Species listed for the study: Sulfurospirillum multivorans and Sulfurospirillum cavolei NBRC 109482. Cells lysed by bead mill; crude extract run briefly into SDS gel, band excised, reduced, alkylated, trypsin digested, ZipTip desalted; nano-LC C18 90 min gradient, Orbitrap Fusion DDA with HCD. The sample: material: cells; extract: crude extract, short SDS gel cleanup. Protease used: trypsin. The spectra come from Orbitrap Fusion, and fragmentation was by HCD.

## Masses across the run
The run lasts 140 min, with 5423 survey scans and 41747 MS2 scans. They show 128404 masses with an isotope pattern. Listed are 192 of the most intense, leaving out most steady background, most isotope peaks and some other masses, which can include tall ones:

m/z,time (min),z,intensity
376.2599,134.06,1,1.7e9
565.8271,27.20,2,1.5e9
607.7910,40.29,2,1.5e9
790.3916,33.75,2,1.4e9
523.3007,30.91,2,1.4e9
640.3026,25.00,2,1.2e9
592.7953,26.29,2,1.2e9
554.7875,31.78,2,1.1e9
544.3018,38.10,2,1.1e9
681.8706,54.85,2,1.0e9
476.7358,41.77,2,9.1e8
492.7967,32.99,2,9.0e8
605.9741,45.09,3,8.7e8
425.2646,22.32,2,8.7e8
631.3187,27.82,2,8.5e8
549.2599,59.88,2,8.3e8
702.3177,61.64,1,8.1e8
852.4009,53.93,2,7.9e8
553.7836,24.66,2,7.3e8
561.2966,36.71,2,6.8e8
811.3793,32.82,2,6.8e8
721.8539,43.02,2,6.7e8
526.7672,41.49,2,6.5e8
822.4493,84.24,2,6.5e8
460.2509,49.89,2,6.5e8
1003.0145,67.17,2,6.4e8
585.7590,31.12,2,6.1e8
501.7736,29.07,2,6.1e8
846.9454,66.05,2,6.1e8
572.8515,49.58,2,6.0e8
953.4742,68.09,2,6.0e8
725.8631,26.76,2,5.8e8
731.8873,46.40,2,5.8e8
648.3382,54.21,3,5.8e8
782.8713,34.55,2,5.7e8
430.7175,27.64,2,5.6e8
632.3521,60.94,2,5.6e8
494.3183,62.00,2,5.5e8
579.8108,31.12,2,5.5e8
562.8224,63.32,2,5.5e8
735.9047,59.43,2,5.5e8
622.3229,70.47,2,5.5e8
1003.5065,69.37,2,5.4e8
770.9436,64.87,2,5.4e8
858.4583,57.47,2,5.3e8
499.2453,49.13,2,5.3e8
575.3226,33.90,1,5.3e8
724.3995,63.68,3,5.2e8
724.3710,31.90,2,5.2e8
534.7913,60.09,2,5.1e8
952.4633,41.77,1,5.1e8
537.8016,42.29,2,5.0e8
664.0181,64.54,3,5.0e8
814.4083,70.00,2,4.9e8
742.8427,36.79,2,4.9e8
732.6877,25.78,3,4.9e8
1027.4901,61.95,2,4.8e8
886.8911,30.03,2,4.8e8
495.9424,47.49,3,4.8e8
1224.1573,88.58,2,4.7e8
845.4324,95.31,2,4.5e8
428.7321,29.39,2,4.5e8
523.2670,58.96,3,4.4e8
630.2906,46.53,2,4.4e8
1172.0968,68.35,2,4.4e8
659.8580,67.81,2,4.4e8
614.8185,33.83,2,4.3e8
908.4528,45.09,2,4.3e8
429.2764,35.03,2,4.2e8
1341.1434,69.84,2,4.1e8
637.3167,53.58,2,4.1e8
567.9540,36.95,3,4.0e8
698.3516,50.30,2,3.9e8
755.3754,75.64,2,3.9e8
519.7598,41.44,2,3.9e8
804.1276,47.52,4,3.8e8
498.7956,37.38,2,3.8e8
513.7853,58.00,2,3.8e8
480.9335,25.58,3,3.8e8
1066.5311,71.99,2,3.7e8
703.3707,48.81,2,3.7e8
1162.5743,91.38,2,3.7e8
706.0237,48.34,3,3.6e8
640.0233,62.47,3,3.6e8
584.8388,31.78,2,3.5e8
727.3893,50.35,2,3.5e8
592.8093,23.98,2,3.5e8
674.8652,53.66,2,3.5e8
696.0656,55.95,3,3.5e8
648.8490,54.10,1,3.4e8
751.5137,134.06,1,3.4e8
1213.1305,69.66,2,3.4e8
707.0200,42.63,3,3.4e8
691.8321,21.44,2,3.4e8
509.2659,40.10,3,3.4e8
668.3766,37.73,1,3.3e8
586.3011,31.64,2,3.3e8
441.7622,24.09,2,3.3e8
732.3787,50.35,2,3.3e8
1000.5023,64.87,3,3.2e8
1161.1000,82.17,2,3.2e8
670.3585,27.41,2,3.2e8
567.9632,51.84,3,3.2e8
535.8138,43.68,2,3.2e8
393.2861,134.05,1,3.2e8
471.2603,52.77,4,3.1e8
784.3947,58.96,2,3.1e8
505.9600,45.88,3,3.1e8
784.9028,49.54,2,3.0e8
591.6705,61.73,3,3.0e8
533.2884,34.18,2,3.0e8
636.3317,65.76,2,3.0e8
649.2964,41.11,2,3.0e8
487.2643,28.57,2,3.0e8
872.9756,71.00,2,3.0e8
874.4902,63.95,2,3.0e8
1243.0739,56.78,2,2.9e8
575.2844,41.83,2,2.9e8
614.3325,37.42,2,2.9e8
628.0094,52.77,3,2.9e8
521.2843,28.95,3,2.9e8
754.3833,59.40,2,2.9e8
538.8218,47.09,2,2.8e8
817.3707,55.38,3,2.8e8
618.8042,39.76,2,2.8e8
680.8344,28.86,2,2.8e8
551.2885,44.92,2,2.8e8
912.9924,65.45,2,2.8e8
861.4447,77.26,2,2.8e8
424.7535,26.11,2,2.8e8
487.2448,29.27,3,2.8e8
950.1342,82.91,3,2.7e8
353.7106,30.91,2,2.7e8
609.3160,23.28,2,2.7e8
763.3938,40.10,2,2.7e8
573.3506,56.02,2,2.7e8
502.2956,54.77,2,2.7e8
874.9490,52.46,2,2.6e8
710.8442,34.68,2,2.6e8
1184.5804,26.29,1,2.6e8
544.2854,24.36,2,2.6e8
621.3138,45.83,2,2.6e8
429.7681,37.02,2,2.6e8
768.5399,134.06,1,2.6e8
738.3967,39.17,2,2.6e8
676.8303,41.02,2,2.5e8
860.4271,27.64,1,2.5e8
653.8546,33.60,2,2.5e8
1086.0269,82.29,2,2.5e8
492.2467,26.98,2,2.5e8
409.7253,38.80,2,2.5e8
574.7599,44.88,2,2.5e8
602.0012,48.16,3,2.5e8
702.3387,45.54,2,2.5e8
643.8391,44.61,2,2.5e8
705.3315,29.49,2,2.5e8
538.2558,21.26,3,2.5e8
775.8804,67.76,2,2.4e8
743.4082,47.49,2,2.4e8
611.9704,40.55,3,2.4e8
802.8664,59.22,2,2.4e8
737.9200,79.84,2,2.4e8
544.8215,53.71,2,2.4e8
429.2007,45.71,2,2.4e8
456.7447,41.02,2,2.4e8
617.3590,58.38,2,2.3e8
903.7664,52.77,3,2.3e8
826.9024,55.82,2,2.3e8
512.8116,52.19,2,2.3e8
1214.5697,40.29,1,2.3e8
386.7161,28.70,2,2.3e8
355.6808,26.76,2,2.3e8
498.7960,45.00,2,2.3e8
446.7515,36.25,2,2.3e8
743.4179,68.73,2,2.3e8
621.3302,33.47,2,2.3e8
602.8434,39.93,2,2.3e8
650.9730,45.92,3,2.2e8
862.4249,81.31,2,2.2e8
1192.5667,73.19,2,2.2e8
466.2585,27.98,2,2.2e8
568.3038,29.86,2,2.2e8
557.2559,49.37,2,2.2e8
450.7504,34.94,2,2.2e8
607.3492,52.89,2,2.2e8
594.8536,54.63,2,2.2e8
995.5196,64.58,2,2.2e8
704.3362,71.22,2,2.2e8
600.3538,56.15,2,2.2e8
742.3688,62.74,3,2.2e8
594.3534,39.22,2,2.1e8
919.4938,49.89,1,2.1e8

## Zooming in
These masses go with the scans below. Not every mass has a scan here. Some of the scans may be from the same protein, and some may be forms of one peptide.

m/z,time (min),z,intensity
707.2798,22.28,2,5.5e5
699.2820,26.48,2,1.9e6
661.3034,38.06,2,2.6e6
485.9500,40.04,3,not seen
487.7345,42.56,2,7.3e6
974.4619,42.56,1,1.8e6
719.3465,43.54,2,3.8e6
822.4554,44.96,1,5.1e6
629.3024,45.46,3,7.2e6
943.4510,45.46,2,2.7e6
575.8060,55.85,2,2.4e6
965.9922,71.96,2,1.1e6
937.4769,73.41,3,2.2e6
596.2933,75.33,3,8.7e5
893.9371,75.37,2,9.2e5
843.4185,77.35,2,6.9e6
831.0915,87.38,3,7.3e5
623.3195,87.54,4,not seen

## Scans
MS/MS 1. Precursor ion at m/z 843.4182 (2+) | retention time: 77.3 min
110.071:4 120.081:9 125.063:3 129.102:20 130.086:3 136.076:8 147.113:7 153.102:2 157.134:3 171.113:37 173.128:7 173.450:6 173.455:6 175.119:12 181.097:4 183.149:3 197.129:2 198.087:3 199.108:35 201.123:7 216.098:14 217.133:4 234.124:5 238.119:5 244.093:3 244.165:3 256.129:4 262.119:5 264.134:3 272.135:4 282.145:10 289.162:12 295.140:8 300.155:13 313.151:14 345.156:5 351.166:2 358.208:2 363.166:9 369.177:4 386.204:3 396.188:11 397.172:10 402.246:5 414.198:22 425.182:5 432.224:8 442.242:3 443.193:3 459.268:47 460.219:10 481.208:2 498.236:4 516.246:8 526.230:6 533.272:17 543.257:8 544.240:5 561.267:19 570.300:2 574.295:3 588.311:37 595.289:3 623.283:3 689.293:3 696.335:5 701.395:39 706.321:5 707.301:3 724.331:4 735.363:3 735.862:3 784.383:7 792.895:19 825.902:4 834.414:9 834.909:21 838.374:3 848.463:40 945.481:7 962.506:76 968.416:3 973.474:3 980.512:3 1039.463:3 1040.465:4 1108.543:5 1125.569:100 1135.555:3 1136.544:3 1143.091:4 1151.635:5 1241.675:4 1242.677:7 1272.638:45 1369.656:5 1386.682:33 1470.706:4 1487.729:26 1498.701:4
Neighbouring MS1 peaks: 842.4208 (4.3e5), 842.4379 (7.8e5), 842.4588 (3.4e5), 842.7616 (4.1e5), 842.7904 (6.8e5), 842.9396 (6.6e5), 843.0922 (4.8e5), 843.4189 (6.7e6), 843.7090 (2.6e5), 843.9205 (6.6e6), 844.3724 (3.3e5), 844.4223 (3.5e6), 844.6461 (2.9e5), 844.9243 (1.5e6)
Sequence: TPTNFYNFLEGLNR
Match confidence: 99%
Close rivals: nothing close
From: Uncharacterized protein (SMUL_0589, A0AA86AK04)
Identified fragments: y1 175.119; y2 289.162; y3 402.246; y4 459.268; y5 588.311; y6 701.395; y7 848.463; y8 962.506; y9 1125.569; y10 1272.638; y11 1386.682; y12 1487.729; y13^2 792.895; b2 199.108; b3 300.155; b4 414.198; b5 561.267; b6 724.331; b7 838.374; y2-NH3 272.135; y4-NH3 442.242; y5-H2O 570.300; y8-NH3 945.481; y9-NH3 1108.543; y11-NH3 1369.656; y12-NH3 1470.706; y12-H2O^2 735.363; y12-NH3^2 735.862; y13-NH3^2 784.383; b2-H2O 181.097; b3-H2O 282.145; b4-H2O 396.188; b4-NH3 397.172; b5-H2O 543.257; b5-NH3 544.240; b6-H2O 706.321; b6-NH3 707.301; b8-NH3 968.416; a2 171.113; a4 386.204; a5 533.272; a6 696.335; p-H2O^2 834.414; p-NH3^2 834.909; int TN-H2O 198.087; int TN 216.098; int NF-CO 234.124; int NF 262.119; int PTN-H2O 295.140; int PTN 313.151; int TNF-H2O 345.156; int TNF 363.166; int NFY 425.182; int PTNF 460.219; int TNFY 526.230; int PTNFY 623.283; imm. F 120.081; imm. Y 136.076

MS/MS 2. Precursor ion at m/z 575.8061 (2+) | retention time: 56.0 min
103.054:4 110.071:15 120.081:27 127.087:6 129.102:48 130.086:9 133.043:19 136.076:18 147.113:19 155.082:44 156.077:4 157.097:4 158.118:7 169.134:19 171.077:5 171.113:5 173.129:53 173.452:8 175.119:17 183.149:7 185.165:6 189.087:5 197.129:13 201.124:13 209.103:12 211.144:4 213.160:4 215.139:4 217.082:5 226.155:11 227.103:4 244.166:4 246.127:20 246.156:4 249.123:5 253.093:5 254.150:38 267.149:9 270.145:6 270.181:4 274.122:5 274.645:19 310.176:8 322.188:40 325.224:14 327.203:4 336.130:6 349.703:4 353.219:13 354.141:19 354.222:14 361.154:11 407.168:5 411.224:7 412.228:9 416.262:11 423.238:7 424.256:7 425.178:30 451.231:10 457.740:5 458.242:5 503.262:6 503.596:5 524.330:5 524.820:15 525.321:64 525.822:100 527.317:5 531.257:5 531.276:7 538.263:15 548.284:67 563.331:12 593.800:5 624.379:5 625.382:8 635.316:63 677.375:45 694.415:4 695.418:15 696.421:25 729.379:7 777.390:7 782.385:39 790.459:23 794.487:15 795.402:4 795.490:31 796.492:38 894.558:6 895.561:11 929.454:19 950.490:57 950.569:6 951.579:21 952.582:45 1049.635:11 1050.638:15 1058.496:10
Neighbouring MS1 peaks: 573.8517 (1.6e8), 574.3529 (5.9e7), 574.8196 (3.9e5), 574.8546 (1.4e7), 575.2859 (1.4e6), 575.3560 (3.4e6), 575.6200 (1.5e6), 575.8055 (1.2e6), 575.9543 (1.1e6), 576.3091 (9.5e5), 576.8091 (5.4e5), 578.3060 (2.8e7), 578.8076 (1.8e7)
Sequence: SIC[Carbamidomethyl]INFGIAR
Match confidence: 99%
Close rivals: nothing close
From: Glutamine--tRNA ligase (glnS, A0AA86AL08)
Identified fragments: y1 175.119; y2 246.156; y4 416.262; y5 563.331; y6 677.375; y7 790.459; y8 950.490; b2 201.124; b3 361.154; a2 173.129; imm. F 120.081; imm. C(cam) 133.043

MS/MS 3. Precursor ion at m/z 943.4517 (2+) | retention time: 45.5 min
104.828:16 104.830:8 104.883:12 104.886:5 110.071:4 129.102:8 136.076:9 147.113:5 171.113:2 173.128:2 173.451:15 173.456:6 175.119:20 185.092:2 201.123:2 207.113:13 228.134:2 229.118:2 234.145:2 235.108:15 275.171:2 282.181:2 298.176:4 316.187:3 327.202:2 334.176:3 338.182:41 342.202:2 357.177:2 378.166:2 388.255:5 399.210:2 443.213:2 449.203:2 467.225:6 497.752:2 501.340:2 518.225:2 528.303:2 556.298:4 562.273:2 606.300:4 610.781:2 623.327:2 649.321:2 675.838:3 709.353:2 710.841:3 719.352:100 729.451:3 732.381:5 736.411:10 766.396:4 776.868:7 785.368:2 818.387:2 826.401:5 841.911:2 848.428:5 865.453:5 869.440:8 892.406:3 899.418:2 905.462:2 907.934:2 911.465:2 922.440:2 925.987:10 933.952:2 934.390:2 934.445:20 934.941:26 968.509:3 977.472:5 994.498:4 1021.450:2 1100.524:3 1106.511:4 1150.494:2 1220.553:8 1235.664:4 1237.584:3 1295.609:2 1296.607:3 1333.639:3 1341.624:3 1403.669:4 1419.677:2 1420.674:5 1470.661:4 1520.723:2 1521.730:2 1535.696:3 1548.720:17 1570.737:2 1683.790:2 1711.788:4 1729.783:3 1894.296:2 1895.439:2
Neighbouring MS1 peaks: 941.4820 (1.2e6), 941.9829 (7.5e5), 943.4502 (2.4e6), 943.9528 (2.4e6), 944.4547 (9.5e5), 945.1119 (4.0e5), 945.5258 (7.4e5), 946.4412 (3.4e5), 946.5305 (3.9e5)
Sequence: AYVDSLNEEEIREYR
Match confidence: 99%
Close rivals: nothing close
From: Glutamine--tRNA ligase (glnS, A0AA86AL08)
Identified fragments: y1 175.119; y2 338.182; y3 467.225; y4 623.327; y5 736.411; y6 865.453; y7 994.498; y7^2 497.752; y8^2 562.273; y9 1237.584; y10^2 675.838; y11^2 719.352; y12^2 776.868; y13^2 826.401; y14^2 907.934; b2 235.108; b3 334.176; b4 449.203; b6 649.321; b8 892.406; b9 1021.450; b10 1150.494; b12 1419.677; b13 1548.720; b14 1711.788; y4-NH3 606.300; y6-NH3 848.428; y7-NH3 977.472; y8-NH3 1106.511; y9-NH3 1220.553; y9-NH3^2 610.781; y10-NH3 1333.639; y11-NH3 1420.674; y11-NH3^2 710.841; y12-NH3 1535.696; y14-NH3^2 899.418; b5-H2O 518.225; a2 207.113; a13 1520.723; a14 1683.790; p-H2O^2 934.445; p-NH3^2 934.941; int SL-CO 173.128; int SL 201.123; int LN 228.134; int LNE 357.177; int YVD 378.166; imm. Y 136.076; a13+i 1521.730

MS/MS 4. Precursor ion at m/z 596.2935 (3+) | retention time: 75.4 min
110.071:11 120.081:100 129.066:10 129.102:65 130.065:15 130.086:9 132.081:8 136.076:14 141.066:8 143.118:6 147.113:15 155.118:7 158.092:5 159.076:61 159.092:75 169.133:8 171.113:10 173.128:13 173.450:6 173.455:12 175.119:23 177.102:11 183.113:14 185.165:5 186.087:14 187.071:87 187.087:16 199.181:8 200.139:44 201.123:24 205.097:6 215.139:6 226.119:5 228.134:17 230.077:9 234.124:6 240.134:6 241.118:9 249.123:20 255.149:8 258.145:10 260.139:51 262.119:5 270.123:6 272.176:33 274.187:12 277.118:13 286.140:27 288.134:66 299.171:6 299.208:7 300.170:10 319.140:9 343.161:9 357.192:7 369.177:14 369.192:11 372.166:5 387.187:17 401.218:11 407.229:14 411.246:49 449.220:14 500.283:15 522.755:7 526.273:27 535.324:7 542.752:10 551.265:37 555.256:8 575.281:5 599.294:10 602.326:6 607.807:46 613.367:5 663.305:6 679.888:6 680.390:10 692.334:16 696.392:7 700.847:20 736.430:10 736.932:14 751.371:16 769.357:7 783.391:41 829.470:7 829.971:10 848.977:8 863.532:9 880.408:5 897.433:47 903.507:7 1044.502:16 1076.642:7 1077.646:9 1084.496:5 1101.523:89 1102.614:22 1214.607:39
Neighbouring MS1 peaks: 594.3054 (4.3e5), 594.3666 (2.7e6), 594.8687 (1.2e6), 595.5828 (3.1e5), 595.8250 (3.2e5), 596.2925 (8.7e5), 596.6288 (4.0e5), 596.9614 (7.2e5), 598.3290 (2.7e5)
Sequence: DAVTWLGFNWADHVR
Match confidence: 99%
Close rivals: nothing close
From: Glutamine--tRNA ligase (glnS, A0AA86AL08)
Identified fragments: y1 175.119; y2 274.187; y3 411.246; y4 526.273; y6 783.391; y7 897.433; y7^2 449.220; y8 1044.502; y8^2 522.755; y9 1101.523; y9^2 551.265; y10 1214.607; y10^2 607.807; y11^2 700.847; y12^2 751.371; b2 187.071; b3 286.140; b4 387.187; y1-NH3 158.092; y7-NH3 880.408; y9-NH3 1084.496; y9-NH3^2 542.752; y10-NH3^2 599.294; y11-NH3^2 692.334; b4-H2O 369.177; b5-H2O 555.256; a2 159.076; a3 258.145; int AV-CO 143.118; int AV 171.113; int VT-CO 173.128; int GF-CO 177.102; int VT-H2O 183.113; int VT 201.123; int GF 205.097; int FN-CO 234.124; int TW-CO 260.139; int FN 262.119; int TW-H2O 270.123; int WL-CO 272.176; int TW 288.134; int WL 300.170; int GFN 319.140; int WLG 357.192; int NWA 372.166; int TWL 401.218; int VTWL 500.283; imm. H 110.071; imm. F 120.081; imm. W 159.092

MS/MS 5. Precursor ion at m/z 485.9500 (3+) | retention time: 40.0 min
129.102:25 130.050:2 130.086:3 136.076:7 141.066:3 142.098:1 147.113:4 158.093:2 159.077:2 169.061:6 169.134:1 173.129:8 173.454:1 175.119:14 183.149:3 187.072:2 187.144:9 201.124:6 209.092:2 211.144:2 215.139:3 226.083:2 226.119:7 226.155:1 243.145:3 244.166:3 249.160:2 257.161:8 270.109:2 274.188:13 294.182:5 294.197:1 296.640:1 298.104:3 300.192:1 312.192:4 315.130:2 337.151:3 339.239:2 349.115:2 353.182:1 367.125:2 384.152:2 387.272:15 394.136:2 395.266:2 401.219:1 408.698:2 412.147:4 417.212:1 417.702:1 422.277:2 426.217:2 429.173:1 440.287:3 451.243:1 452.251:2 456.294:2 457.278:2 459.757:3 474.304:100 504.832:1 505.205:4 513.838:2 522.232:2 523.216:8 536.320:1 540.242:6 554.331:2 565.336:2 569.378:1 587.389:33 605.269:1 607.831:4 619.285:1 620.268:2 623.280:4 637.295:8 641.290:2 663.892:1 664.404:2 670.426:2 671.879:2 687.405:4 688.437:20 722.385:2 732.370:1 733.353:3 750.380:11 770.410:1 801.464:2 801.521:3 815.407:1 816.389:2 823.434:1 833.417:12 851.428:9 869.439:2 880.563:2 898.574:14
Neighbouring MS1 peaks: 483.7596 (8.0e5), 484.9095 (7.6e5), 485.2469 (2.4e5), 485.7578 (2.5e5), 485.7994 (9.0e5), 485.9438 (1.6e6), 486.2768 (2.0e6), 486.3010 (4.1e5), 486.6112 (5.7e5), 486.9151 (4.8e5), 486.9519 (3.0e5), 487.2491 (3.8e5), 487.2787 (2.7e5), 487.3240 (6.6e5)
Sequence: LKAENVHVISAFK
Match confidence: 90%
Close rivals: nothing close
From: Uncharacterized protein (SMUL_0589, A0AA86AK04)
Identified fragments: y1 147.113; y2 294.182; y4 452.251; y5 565.336; y6 664.404; y7 801.464; y11^2 607.831; y12^2 671.879; y1-H2O 129.102; y1-NH3 130.086
Likely also present: EGENKPLTISIVR, charge 3, m/z 485.94; its peaks: y1 175.119; b2 187.072; y2 274.188; y3 387.272; y4 474.304; y5 587.389; y6 688.437; y7 801.521; b8 869.439; y8 898.574

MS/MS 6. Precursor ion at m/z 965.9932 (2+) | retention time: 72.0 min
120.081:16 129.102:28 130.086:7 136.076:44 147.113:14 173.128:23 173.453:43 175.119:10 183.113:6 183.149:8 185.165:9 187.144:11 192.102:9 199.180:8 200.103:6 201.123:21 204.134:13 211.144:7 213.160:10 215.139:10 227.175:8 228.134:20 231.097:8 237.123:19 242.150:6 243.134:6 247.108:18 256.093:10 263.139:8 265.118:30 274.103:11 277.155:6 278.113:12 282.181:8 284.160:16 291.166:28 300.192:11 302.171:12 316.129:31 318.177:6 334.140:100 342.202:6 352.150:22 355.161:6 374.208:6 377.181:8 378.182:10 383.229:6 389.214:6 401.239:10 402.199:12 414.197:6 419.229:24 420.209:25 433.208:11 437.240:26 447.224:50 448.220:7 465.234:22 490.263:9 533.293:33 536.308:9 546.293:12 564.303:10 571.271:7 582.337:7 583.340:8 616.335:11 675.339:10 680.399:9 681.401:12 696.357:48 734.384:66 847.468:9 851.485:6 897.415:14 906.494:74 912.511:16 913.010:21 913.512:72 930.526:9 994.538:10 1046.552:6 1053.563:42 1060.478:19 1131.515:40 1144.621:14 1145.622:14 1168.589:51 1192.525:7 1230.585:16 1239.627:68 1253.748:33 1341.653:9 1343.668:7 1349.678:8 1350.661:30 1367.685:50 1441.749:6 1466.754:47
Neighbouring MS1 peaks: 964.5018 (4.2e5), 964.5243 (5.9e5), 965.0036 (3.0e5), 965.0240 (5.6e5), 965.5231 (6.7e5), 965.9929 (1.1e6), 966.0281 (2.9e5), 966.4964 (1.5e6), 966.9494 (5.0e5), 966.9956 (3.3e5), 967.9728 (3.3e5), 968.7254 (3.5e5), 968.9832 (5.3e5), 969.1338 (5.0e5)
Sequence: YTSIVQADFPIYLESGK
Match confidence: 99%
Close rivals: nothing close
From: Uncharacterized protein (SMUL_0589, A0AA86AK04)
Identified fragments: y1 147.113; y2 204.134; y3 291.166; y4 420.209; y5 533.293; y6 696.357; y8 906.494; y9 1053.563; y10 1168.589; y11 1239.627; y12 1367.685; y13 1466.754; b2 265.118; b3 352.150; b4 465.234; b5 564.303; y1-H2O 129.102; y1-NH3 130.086; y4-H2O 402.199; y12-H2O 1349.678; y12-NH3 1350.661; b2-H2O 247.108; b3-H2O 334.140; b4-H2O 447.224; b5-H2O 546.293; b6-NH3 675.339; a2 237.123; a4 437.240; a5 536.308; int SI-CO 173.128; int SI-H2O 183.113; int PI-CO 183.149; int IV-CO 185.165; int QA 200.103; int SI 201.123; int PI 211.144; int IV 213.160; int VQ 228.134; int LE 243.134; int ESG-H2O 256.093; int ESG 274.103; int IY 277.155; int SIV-H2O 282.181; int SIV 300.192; int PIY 374.208; int TSIV 401.239; int VQAD 414.197; int PIYLE 616.335; imm. F 120.081; imm. Y 136.076
Likely also present: TLSSAELVAYYENLC[Carbamidomethyl]AK, charge 2, m/z 966.48; its peaks: b2 215.139; b3 302.171; y3 378.182; y7 897.415; y8 1060.478; y9 1131.515; y10 1230.585; y11 1343.668

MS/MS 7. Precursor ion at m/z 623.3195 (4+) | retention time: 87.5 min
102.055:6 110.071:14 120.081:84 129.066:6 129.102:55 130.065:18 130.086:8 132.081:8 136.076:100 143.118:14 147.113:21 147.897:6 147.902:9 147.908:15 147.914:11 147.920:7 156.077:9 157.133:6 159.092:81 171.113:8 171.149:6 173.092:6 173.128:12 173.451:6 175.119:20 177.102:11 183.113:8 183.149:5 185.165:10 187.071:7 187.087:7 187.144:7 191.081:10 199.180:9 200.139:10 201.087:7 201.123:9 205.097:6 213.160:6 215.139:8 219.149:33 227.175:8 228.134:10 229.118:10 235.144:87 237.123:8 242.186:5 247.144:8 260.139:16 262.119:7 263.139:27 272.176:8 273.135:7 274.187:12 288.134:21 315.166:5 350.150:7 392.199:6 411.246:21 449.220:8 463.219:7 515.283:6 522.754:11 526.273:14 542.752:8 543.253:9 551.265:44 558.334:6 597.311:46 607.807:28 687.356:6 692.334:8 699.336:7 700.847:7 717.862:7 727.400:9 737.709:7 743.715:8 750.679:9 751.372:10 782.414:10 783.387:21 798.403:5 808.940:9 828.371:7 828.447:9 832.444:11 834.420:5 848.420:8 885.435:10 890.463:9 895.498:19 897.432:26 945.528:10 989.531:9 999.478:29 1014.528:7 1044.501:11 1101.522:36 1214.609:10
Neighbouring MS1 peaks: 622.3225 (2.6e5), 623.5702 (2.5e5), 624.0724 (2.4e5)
Relative to scan 4, the neutral mass is about 703.39 Da heavier. Shared peaks include that scan's y8, y8^2, y9, y9^2, y10, y10^2, y11^2 and y12^2. Moved by the same mass: that scan's b2 to 890.463 (b8 here), b3 to 989.531 (b9 here).
Sequence: YVEALKDAVTWLGFNWADHVR
Match confidence: 99%
Close rivals: nothing close
From: Glutamine--tRNA ligase (glnS, A0AA86AL08)
Identified fragments: y1 175.119; y2 274.187; y3 411.246; y4 526.273; y5 597.311; y6 783.387; y6^2 392.199; y7 897.432; y7^2 449.220; y8 1044.501; y8^2 522.754; y9 1101.522; y9^2 551.265; y10 1214.609; y10^2 607.807; y11^2 700.847; y12^2 751.372; y17^2 1014.528; b2 263.139; b4 463.219; b8 890.463; b9 989.531; y9-NH3^2 542.752; y11-NH3^2 692.334; a2 235.144; int AV-CO 143.118; int AV 171.113; int EA-CO 173.092; int VT-CO 173.128; int GF-CO 177.102; int VT-H2O 183.113; int DA 187.071; int EA 201.087; int VT 201.123; int GF 205.097; int VE 229.118; int LK 242.186; int TW-CO 260.139; int FN 262.119; int TW 288.134; int KDA 315.166; imm. E 102.055; imm. H 110.071; imm. F 120.081; imm. Y 136.076; imm. W 159.092; y9-NH3^2+i 543.253

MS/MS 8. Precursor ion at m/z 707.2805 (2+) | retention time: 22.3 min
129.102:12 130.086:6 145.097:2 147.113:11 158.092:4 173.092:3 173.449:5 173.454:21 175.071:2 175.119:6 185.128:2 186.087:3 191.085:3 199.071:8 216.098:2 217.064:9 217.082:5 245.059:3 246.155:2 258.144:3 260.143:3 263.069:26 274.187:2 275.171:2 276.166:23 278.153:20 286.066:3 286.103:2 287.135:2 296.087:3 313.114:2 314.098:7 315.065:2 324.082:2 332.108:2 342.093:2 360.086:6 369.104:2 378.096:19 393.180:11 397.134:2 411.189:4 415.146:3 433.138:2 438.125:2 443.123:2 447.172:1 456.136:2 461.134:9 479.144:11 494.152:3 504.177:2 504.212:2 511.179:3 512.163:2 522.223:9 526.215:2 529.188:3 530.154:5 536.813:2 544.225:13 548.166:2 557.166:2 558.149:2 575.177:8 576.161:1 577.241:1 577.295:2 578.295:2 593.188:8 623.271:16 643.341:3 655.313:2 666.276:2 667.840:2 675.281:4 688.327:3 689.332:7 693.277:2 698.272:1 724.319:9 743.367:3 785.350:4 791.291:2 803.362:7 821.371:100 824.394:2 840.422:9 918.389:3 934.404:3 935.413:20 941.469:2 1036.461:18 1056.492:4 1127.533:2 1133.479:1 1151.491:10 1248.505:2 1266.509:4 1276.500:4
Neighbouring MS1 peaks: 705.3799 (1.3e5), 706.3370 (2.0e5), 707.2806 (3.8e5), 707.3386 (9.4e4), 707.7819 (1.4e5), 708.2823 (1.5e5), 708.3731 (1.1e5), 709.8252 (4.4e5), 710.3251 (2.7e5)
Sequence: M[Oxidation]DDTNPTTEDMK
Match confidence: 99%
Close rivals: nothing close
From: Glutamine--tRNA ligase (glnS, A0AA86AL08)
Identified fragments: y1 147.113; y2 278.153; y3 393.180; y4 522.223; y5 623.271; y6 724.319; y7 821.371; y7^2 411.189; y8 935.413; y9 1036.461; y10 1151.491; y11 1266.509; b2 263.069; b3 378.096; b4 479.144; b5 593.188; b7 791.291; y1-H2O 129.102; y1-NH3 130.086; y2-H2O 260.143; y4-H2O 504.212; y7-H2O 803.362; y8-NH3 918.389; y10-H2O 1133.479; y11-H2O 1248.505; b2-CH4SO 199.071; b2-H2O 245.059; b3-CH4SO 314.098; b3-H2O 360.086; b4-CH4SO 415.146; b4-H2O 461.134; b5-CH4SO 529.188; b5-H2O 575.177; b5-NH3 576.161; p-CH4SO^2 675.281; p-H2O^2 698.272; int TN 216.098; int DT 217.082; int DDT 332.108; int TTED 447.172; int PTTED 544.225

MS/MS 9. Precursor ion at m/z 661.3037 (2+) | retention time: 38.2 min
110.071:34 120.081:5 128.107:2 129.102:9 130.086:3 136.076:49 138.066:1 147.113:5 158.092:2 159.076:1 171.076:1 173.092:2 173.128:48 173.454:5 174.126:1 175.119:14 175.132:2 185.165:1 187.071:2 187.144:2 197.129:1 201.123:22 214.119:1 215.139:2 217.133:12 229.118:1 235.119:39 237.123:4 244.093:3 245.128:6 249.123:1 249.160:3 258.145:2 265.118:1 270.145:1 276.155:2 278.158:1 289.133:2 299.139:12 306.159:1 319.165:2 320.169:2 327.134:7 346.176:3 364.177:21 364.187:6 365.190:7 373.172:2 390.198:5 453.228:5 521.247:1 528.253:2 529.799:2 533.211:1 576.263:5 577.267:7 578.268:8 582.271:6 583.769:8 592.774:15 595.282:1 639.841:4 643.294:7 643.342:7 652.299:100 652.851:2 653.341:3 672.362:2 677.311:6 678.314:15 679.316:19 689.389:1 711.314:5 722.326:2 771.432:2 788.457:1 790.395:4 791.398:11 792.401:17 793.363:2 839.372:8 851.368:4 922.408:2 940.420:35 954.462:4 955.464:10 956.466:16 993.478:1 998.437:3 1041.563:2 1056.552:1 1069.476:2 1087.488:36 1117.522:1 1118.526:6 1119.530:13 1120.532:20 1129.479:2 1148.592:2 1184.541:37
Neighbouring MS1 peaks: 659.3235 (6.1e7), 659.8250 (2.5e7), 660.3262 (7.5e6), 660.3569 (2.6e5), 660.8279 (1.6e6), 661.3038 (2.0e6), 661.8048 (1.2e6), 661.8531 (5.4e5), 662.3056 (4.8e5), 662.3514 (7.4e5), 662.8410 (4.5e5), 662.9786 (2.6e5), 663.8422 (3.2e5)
Sequence: HPFTQEEFMR
Match confidence: 99%
Close rivals: nothing close
From: Uncharacterized protein (SMUL_0589, A0AA86AK04)
Identified fragments: y1 175.119; y2 306.159; y3 453.228; y4 582.271; y5 711.314; y6 839.372; y7 940.420; y8 1087.488; y9 1184.541; y9^2 592.774; b2 235.119; y1-NH3 158.092; y2-NH3 289.133; y7-H2O 922.408; y8-H2O 1069.476; y9-H2O^2 583.769; b3-H2O 364.177; b6-H2O 722.326; b7-H2O 851.368; b8-H2O 998.437; b9-H2O 1129.479; p-H2O^2 652.299; int PF-CO 217.133; int PF 245.128; int FT 249.123; int PFT 346.176; imm. H 110.071; imm. F 120.081

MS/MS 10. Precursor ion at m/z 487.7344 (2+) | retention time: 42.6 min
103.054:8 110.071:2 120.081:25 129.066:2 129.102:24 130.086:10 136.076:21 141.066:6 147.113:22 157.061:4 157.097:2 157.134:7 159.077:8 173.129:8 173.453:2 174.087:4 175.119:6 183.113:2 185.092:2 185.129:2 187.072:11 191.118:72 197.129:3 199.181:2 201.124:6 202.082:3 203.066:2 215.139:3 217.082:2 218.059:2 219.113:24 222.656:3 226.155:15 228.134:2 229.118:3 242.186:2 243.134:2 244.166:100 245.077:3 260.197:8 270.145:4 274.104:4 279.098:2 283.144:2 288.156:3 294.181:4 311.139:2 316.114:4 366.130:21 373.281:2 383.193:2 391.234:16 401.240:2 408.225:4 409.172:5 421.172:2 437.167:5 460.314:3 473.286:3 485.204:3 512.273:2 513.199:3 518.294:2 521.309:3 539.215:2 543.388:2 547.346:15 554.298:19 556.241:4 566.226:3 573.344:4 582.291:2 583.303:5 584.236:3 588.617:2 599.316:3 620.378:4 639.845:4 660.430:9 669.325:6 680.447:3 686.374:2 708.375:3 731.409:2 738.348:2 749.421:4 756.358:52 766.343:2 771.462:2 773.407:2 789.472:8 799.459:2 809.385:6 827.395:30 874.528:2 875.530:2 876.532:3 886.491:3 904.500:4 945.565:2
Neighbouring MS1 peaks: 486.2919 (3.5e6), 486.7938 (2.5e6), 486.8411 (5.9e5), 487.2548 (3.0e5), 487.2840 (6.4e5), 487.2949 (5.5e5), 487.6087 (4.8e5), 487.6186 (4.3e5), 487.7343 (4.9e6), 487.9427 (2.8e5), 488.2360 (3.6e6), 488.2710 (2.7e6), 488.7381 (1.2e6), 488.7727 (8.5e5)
Sequence: FASDYFPK
Match confidence: 99%
Close rivals: nothing close
From: Glutamine--tRNA ligase (glnS, A0AA86AL08)
Identified fragments: y1 147.113; y2 244.166; y3 391.234; y4 554.298; y5 669.325; y6 756.358; y7 827.395; b2 219.113; b4 421.172; b5 584.236; y1-H2O 129.102; y1-NH3 130.086; y2-H2O 226.155; y6-H2O 738.348; y7-H2O 809.385; b5-H2O 566.226; a2 191.118; a5 556.241; int AS-H2O 141.066; int AS 159.077; int SD 203.066; int ASD 274.104; int DY 279.098; int YF-CO 283.144; int YF 311.139; int SDY 366.130; int ASDY 437.167; int SDYF 513.199; imm. F 120.081; imm. Y 136.076
Likely also present: ADEISSIIK, charge 2, m/z 488.27; its peaks: b2 187.072; y2 260.197; b3 316.114; y3 373.281; y4 460.314; y5 547.346; y6 660.430; y7 789.472; y8 904.500

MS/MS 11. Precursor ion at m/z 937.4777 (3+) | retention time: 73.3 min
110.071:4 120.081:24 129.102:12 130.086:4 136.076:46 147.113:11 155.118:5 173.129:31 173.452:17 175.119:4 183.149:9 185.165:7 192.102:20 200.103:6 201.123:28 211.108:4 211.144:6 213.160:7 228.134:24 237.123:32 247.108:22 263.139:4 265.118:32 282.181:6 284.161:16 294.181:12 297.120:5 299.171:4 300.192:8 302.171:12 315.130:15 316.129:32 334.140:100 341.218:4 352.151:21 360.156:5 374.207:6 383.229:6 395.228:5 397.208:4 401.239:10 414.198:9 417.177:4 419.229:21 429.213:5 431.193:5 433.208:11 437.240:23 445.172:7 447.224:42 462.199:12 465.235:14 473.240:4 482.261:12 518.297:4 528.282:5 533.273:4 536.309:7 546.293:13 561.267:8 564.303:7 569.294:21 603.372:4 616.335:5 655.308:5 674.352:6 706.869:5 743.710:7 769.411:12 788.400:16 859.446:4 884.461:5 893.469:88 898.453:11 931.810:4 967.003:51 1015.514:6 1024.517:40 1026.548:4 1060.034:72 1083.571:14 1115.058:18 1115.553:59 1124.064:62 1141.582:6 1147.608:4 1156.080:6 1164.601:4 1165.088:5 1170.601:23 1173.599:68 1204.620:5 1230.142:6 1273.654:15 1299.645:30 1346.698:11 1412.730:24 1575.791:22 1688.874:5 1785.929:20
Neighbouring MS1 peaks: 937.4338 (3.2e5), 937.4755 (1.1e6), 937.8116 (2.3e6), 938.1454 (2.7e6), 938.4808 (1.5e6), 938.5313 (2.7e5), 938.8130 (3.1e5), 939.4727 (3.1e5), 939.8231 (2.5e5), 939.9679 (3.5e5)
Relative to scan 6, the neutral mass is about 879.44 Da heavier. Shared peaks include that scan's b2, b3, b4, b5 and y1. Moved by the same mass: that scan's y2 to 1083.571 (y10 here), y3 to 1170.601 (y11 here), y4 to 1299.645 (y12 here), y5 to 1412.730 (y13 here), y6 to 1575.791 (y14 here).
Sequence: YTSIVQADFPIYLESGKESISSTFK
Match confidence: 99%
Close rivals: nothing close
From: Uncharacterized protein (SMUL_0589, A0AA86AK04)
Identified fragments: y1 147.113; y2 294.181; y3 395.228; y4 482.261; y5 569.294; y7 769.411; y8 898.453; y9 1026.548; y10 1083.571; y11 1170.601; y12 1299.645; y13 1412.730; y13^2 706.869; y14 1575.791; y14^2 788.400; y15 1688.874; y16 1785.929; y16^2 893.469; y17^2 967.003; y18^2 1024.517; y19^2 1060.034; y20^2 1124.064; y21^2 1173.599; y22^2 1230.142; y23^2 1273.654; b2 265.118; b3 352.151; b4 465.235; b5 564.303; b21^2 1165.088; y1-H2O 129.102; y1-NH3 130.086; y16-H2O^2 884.461; y18-H2O^2 1015.514; y20-H2O^2 1115.058; y20-NH3^2 1115.553; y21-H2O^2 1164.601; b2-H2O 247.108; b3-H2O 334.140; b4-H2O 447.224; b5-H2O 546.293; b6-H2O 674.352; b21-H2O^2 1156.080; a2 237.123; a4 437.240; a5 536.309; p-NH3^3 931.810; int SI-CO 173.129; int PI-CO 183.149; int IV-CO 185.165; int QA 200.103; int SI 201.123; int PI 211.144; int IV 213.160; int VQ 228.134; int SIV-H2O 282.181; int TSI-H2O 284.161; int VQA 299.171; int SIV 300.192; int TSI 302.171; int QAD 315.130; int IVQ 341.218; int DFP 360.156; int PIY 374.207; int TSIV 401.239; int VQAD 414.198; int ADFP 431.193; int QADF 462.199; int DFPI 473.240; int PIYLE 616.335; imm. F 120.081; imm. Y 136.076

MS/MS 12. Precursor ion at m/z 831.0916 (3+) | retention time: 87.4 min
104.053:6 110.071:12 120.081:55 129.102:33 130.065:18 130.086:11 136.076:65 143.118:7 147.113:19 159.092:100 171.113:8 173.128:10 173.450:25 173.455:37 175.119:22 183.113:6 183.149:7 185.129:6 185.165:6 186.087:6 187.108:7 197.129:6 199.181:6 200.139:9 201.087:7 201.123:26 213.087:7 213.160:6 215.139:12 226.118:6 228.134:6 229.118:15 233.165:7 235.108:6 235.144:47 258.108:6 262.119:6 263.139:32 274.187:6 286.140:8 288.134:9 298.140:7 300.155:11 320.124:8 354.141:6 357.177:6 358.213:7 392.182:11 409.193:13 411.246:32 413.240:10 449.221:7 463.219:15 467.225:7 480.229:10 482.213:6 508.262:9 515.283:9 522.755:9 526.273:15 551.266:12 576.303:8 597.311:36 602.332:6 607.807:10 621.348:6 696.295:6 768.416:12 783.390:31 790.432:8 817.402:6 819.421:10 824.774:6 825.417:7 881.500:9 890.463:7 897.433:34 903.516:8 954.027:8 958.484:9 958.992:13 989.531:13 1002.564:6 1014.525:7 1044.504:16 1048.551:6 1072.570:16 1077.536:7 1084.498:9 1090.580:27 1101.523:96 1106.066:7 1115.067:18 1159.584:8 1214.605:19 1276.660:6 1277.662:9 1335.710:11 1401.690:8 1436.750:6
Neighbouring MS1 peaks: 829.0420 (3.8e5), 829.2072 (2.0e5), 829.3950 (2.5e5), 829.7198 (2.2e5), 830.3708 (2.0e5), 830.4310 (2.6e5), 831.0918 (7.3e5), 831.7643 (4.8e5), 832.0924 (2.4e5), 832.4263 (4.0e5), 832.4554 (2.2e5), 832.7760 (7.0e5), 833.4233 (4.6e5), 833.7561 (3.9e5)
Sequence: YVEALKDAVTWLGFNWADHVR selected as M+1
Match confidence: 99%
Close rivals: nothing close
From: Glutamine--tRNA ligase (glnS, A0AA86AL08)
Identified fragments: y1 175.119; y2 274.187; y3 411.246; y4 526.273; y5 597.311; y6 783.390; y7 897.433; y7^2 449.221; y8 1044.504; y8^2 522.755; y9 1101.523; y9^2 551.266; y10 1214.605; y10^2 607.807; y17^2 1014.525; b2 263.139; b3 392.182; b4 463.219; b5 576.303; b7 819.421; b8 890.463; b9 989.531; b10 1090.580; b11 1276.660; y4-H2O 508.262; y9-NH3 1084.498; b10-H2O 1072.570; a2 235.144; int AV-CO 143.118; int AV 171.113; int VT-CO 173.128; int VT-H2O 183.113; int AL 185.129; int EA 201.087; int VT 201.123; int VE 229.118; int FN 262.119; int DAV 286.140; int TW 288.134; int VEA 300.155; int VEAL 413.240; imm. H 110.071; imm. F 120.081; imm. Y 136.076; imm. W 159.092; b11+i 1277.662

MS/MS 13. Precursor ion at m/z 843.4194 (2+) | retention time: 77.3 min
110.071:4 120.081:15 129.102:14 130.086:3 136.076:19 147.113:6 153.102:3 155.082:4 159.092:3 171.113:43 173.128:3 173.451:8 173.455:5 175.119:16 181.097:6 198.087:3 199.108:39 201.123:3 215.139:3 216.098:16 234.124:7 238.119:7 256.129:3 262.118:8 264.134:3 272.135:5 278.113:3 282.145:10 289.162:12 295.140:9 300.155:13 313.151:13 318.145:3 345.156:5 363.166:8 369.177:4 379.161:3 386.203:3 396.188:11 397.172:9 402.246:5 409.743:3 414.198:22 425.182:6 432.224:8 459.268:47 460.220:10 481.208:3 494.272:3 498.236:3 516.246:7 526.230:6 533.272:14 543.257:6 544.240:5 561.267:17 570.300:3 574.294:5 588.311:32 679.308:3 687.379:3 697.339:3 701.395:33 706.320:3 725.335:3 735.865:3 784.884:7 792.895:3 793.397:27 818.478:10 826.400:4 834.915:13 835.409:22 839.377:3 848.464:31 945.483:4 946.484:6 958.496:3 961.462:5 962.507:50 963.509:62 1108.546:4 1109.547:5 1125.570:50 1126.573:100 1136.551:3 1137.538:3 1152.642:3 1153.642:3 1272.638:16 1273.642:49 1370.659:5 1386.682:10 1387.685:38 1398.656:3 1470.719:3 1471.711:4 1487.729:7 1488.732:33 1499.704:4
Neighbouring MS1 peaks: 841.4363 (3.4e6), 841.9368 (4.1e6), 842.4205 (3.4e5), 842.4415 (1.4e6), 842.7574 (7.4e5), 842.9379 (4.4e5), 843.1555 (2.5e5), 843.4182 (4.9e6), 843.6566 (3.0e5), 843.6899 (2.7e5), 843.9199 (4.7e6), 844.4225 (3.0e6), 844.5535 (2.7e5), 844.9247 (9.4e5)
Same precursor as scan 1 and at about the same time. The peaks in common include scan 1's y6, y7, y8, y9, y10, y11, y12 and y13^2.
Sequence: TPTNFYNFLEGLNR
Match confidence: 99%
Close rivals: nothing close
From: Uncharacterized protein (SMUL_0589, A0AA86AK04)
Identified fragments: y1 175.119; y2 289.162; y3 402.246; y4 459.268; y5 588.311; y6 701.395; y7 848.464; y8 962.507; y9 1125.570; y10 1272.638; y11 1386.682; y12 1487.729; y13^2 792.895; b2 199.108; b3 300.155; b4 414.198; b5 561.267; y2-NH3 272.135; y5-H2O 570.300; y8-NH3 945.483; y9-NH3 1108.546; b2-H2O 181.097; b3-H2O 282.145; b4-H2O 396.188; b4-NH3 397.172; b5-H2O 543.257; b5-NH3 544.240; b6-H2O 706.320; a2 171.113; a4 386.203; a5 533.272; int TN-H2O 198.087; int TN 216.098; int NF-CO 234.124; int NF 262.118; int YN 278.113; int PTN-H2O 295.140; int PTN 313.151; int TNF-H2O 345.156; int TNF 363.166; int NFY 425.182; int PTNF 460.220; int TNFY 526.230; imm. F 120.081; imm. Y 136.076

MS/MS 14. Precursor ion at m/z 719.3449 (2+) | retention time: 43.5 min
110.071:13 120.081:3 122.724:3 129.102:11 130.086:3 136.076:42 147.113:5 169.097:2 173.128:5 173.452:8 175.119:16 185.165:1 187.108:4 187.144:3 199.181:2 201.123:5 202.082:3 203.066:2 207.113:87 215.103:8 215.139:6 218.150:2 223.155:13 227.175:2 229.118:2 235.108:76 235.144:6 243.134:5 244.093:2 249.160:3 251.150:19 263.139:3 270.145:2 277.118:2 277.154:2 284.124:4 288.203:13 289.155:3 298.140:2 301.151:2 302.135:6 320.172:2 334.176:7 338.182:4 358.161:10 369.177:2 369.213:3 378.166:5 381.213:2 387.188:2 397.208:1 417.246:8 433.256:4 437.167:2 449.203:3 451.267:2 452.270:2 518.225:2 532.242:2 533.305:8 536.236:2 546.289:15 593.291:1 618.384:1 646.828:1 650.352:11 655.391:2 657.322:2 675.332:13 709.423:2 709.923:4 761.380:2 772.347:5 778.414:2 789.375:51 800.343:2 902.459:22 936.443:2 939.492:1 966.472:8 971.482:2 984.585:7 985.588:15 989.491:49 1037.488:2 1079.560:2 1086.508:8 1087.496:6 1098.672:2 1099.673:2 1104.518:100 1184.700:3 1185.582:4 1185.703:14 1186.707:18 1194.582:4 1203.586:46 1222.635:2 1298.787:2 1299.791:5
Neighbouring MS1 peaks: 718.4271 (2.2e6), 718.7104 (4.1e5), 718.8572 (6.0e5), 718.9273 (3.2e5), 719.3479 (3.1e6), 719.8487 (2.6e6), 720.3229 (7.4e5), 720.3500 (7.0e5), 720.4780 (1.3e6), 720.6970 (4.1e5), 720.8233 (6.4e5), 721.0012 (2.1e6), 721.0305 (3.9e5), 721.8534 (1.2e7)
Compared with scan 3, the neutral mass is about 448.21 Da lighter. Shared peaks include scan 3's b2, b3, b4 and y1. Shifted by that mass: that scan's y5 to 288.203 (y2 here), y6 to 417.246 (y3 here), y7 to 546.289 (y4 here), y9 to 789.375 (y6 here).
Sequence: AYVDSLNEEEIR
Match confidence: 99%
Close rivals: nothing close
From: Glutamine--tRNA ligase (glnS, A0AA86AL08)
Identified fragments: y1 175.119; y2 288.203; y3 417.246; y4 546.289; y5 675.332; y6 789.375; y7 902.459; y8 989.491; y9 1104.518; y10 1203.586; b2 235.108; b3 334.176; b4 449.203; b5 536.236; y5-H2O 657.322; y6-NH3 772.347; y8-H2O 971.482; y9-H2O 1086.508; y9-NH3 1087.496; y10-H2O 1185.582; y10-H2O^2 593.291; b5-H2O 518.225; a2 207.113; int SL-CO 173.128; int VD-CO 187.108; int SL 201.123; int DS 203.066; int VD 215.103; int YV-CO 235.144; int NE 244.093; int YV 263.139; int VDS-H2O 284.124; int VDS 302.135; int YVD 378.166; imm. Y 136.076
Likely also present: IEDLGMQPATYAK, charge 2, m/z 718.86; its peaks: y1 147.113; y2 218.150; b2 243.134; b3 358.161; y3 381.213; y6 650.352; y7 778.414; y9 966.472; y10 1079.560; y11 1194.582

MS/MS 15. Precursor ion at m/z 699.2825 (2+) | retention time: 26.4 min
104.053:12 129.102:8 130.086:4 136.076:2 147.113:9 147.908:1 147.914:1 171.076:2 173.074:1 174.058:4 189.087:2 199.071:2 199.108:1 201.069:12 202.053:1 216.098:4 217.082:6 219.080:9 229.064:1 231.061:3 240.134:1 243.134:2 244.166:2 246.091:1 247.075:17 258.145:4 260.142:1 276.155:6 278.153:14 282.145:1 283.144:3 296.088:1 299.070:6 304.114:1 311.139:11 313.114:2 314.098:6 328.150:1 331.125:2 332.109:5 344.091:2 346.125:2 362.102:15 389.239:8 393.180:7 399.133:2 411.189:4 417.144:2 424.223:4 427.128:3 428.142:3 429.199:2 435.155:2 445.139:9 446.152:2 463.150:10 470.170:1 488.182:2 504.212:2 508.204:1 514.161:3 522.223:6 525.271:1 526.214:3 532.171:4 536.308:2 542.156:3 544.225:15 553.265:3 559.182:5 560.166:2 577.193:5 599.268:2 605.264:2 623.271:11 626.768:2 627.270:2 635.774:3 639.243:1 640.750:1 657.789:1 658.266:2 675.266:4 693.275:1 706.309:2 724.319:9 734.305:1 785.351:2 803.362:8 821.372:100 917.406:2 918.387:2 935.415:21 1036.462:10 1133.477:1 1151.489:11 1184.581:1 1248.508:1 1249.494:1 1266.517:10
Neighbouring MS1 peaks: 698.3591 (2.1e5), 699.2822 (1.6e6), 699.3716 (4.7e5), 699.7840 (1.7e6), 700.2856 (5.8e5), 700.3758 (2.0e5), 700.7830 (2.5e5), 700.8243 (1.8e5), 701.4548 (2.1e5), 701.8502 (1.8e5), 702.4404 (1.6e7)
Compared with scan 8, the neutral mass is about 16.00 Da lighter. The peaks in common include scan 8's y5, y6, y7, y7^2, y8, y9, y10 and y11. Moved by the same mass: scan 8's b2 to 247.075, b3 to 362.102, b4 to 463.150, b5 to 577.193.
Sequence: MDDTNPTTEDMK
Match confidence: 99%
Close rivals: nothing close
From: Glutamine--tRNA ligase (glnS, A0AA86AL08)
Identified fragments: y1 147.113; y2 278.153; y3 393.180; y4 522.223; y5 623.271; y6 724.319; y7 821.372; y7^2 411.189; y8 935.415; y9 1036.462; y10 1151.489; y11 1266.517; b2 247.075; b3 362.102; b4 463.150; b5 577.193; y1-H2O 129.102; y1-NH3 130.086; y2-H2O 260.142; y4-H2O 504.212; y5-H2O 605.264; y6-H2O 706.309; y7-H2O 803.362; y8-H2O 917.406; y8-NH3 918.387; y10-H2O 1133.477; y11-H2O 1248.508; y11-NH3 1249.494; b2-H2O 229.064; b3-H2O 344.091; b4-H2O 445.139; b5-H2O 559.182; b5-NH3 560.166; a2 219.080; a4 435.155; int DT-CO 189.087; int DT-H2O 199.071; int PT 199.108; int TN 216.098; int DT 217.082; int DD 231.061; int DTN-H2O 313.114; int DDT-H2O 314.098; int DTN 331.125; int DDT 332.109; int TED 346.125; int PTTE 429.199; int DDTN 446.152; int PTTED 544.225; int PTTEDM 675.266; imm. M 104.053

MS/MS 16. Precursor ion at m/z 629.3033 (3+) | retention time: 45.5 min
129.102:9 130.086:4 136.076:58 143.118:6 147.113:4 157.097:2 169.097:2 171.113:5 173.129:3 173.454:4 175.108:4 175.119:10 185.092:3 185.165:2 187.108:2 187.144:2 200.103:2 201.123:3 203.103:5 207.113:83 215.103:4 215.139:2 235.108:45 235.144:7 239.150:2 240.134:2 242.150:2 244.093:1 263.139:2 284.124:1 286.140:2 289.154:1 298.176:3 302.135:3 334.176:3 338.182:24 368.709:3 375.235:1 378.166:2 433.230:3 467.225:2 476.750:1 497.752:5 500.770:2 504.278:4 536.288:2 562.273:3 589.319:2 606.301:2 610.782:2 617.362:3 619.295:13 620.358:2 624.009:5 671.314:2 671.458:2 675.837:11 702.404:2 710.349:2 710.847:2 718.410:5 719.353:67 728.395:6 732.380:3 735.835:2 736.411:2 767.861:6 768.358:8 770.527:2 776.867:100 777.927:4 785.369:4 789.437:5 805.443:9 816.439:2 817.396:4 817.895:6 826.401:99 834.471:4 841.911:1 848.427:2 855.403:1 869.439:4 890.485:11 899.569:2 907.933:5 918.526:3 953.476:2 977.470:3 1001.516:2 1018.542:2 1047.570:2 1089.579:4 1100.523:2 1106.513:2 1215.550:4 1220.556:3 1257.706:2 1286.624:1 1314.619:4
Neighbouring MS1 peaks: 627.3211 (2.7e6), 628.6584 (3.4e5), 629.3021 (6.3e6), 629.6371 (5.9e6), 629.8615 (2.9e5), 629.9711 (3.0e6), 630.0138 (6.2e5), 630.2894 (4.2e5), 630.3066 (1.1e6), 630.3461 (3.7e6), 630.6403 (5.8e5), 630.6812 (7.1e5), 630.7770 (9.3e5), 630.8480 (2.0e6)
Same neutral mass as scan 3, at another charge and at about the same time. The peaks in common include scan 3's y5, y7^2, y8^2, y10^2, y11^2, y12^2, y13^2 and y14^2.
Sequence: AYVDSLNEEEIREYR
Match confidence: 99%
Close rivals: nothing close
From: Glutamine--tRNA ligase (glnS, A0AA86AL08)
Identified fragments: y1 175.119; y2 338.182; y3 467.225; y5 736.411; y5^2 368.709; y6^2 433.230; y7^2 497.752; y8^2 562.273; y9^2 619.295; y10^2 675.837; y11^2 719.353; y12^2 776.867; y13^2 826.401; y14^2 907.933; b2 235.108; b3 334.176; b12^2 710.349; y4-NH3 606.301; y6-NH3 848.427; y7-NH3 977.470; y8-NH3 1106.513; y9-NH3 1220.556; y9-NH3^2 610.782; y12-H2O^2 767.861; y12-NH3^2 768.358; y13-H2O^2 817.396; y13-NH3^2 817.895; a2 207.113; int SL-CO 173.129; int VD-CO 187.108; int SL 201.123; int VD 215.103; int YV-CO 235.144; int NE 244.093; int YV 263.139; int VDS-H2O 284.124; int VDS 302.135; int YVD 378.166; imm. Y 136.076; b12^2+i 710.847
Likely also present: QKMDKPLEISTIETVR, charge 3, m/z 630.01; its peaks: y3 375.235; y4 504.278; y5 617.362; y6 718.410; y7 805.443; y8 918.526; y9 1047.570; y11 1257.706

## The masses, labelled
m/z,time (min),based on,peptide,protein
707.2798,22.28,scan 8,M[Oxidation]DDTNPTTEDMK,glnS
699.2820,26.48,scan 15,MDDTNPTTEDMK,glnS
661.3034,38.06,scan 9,HPFTQEEFMR,Uncharacterized protein (A0AA86AK04)
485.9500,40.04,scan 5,LKAENVHVISAFK,Uncharacterized protein (A0AA86AK04)
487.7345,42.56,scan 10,FASDYFPK,glnS
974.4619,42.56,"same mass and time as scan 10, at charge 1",FASDYFPK,glnS
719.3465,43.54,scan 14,AYVDSLNEEEIR,glnS
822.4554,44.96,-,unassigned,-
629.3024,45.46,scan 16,AYVDSLNEEEIREYR,glnS
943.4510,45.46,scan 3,AYVDSLNEEEIREYR,glnS
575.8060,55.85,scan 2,SIC[Carbamidomethyl]INFGIAR,glnS
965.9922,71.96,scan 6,YTSIVQADFPIYLESGK,Uncharacterized protein (A0AA86AK04)
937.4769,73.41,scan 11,YTSIVQADFPIYLESGKESISSTFK,Uncharacterized protein (A0AA86AK04)
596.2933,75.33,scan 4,DAVTWLGFNWADHVR,glnS
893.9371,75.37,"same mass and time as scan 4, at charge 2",DAVTWLGFNWADHVR,glnS
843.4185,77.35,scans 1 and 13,TPTNFYNFLEGLNR,Uncharacterized protein (A0AA86AK04)
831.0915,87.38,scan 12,YVEALKDAVTWLGFNWADHVR selected as M+1,glnS
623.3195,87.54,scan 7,YVEALKDAVTWLGFNWADHVR,glnS

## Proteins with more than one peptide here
- Scans 1, 5, 6, 9, 11 and 13: 5 peptides of Uncharacterized protein (SMUL_0589, A0AA86AK04). These scans cover residues 73-95 and 131-169 of its 179 residues.
- Scans 2, 3, 4, 7, 8, 10, 12, 14, 15 and 16: 7 peptides of Glutamine--tRNA ligase (glnS, A0AA86AL08). These scans cover residues 43-52, 62-102 and 116-130 of its 750 residues.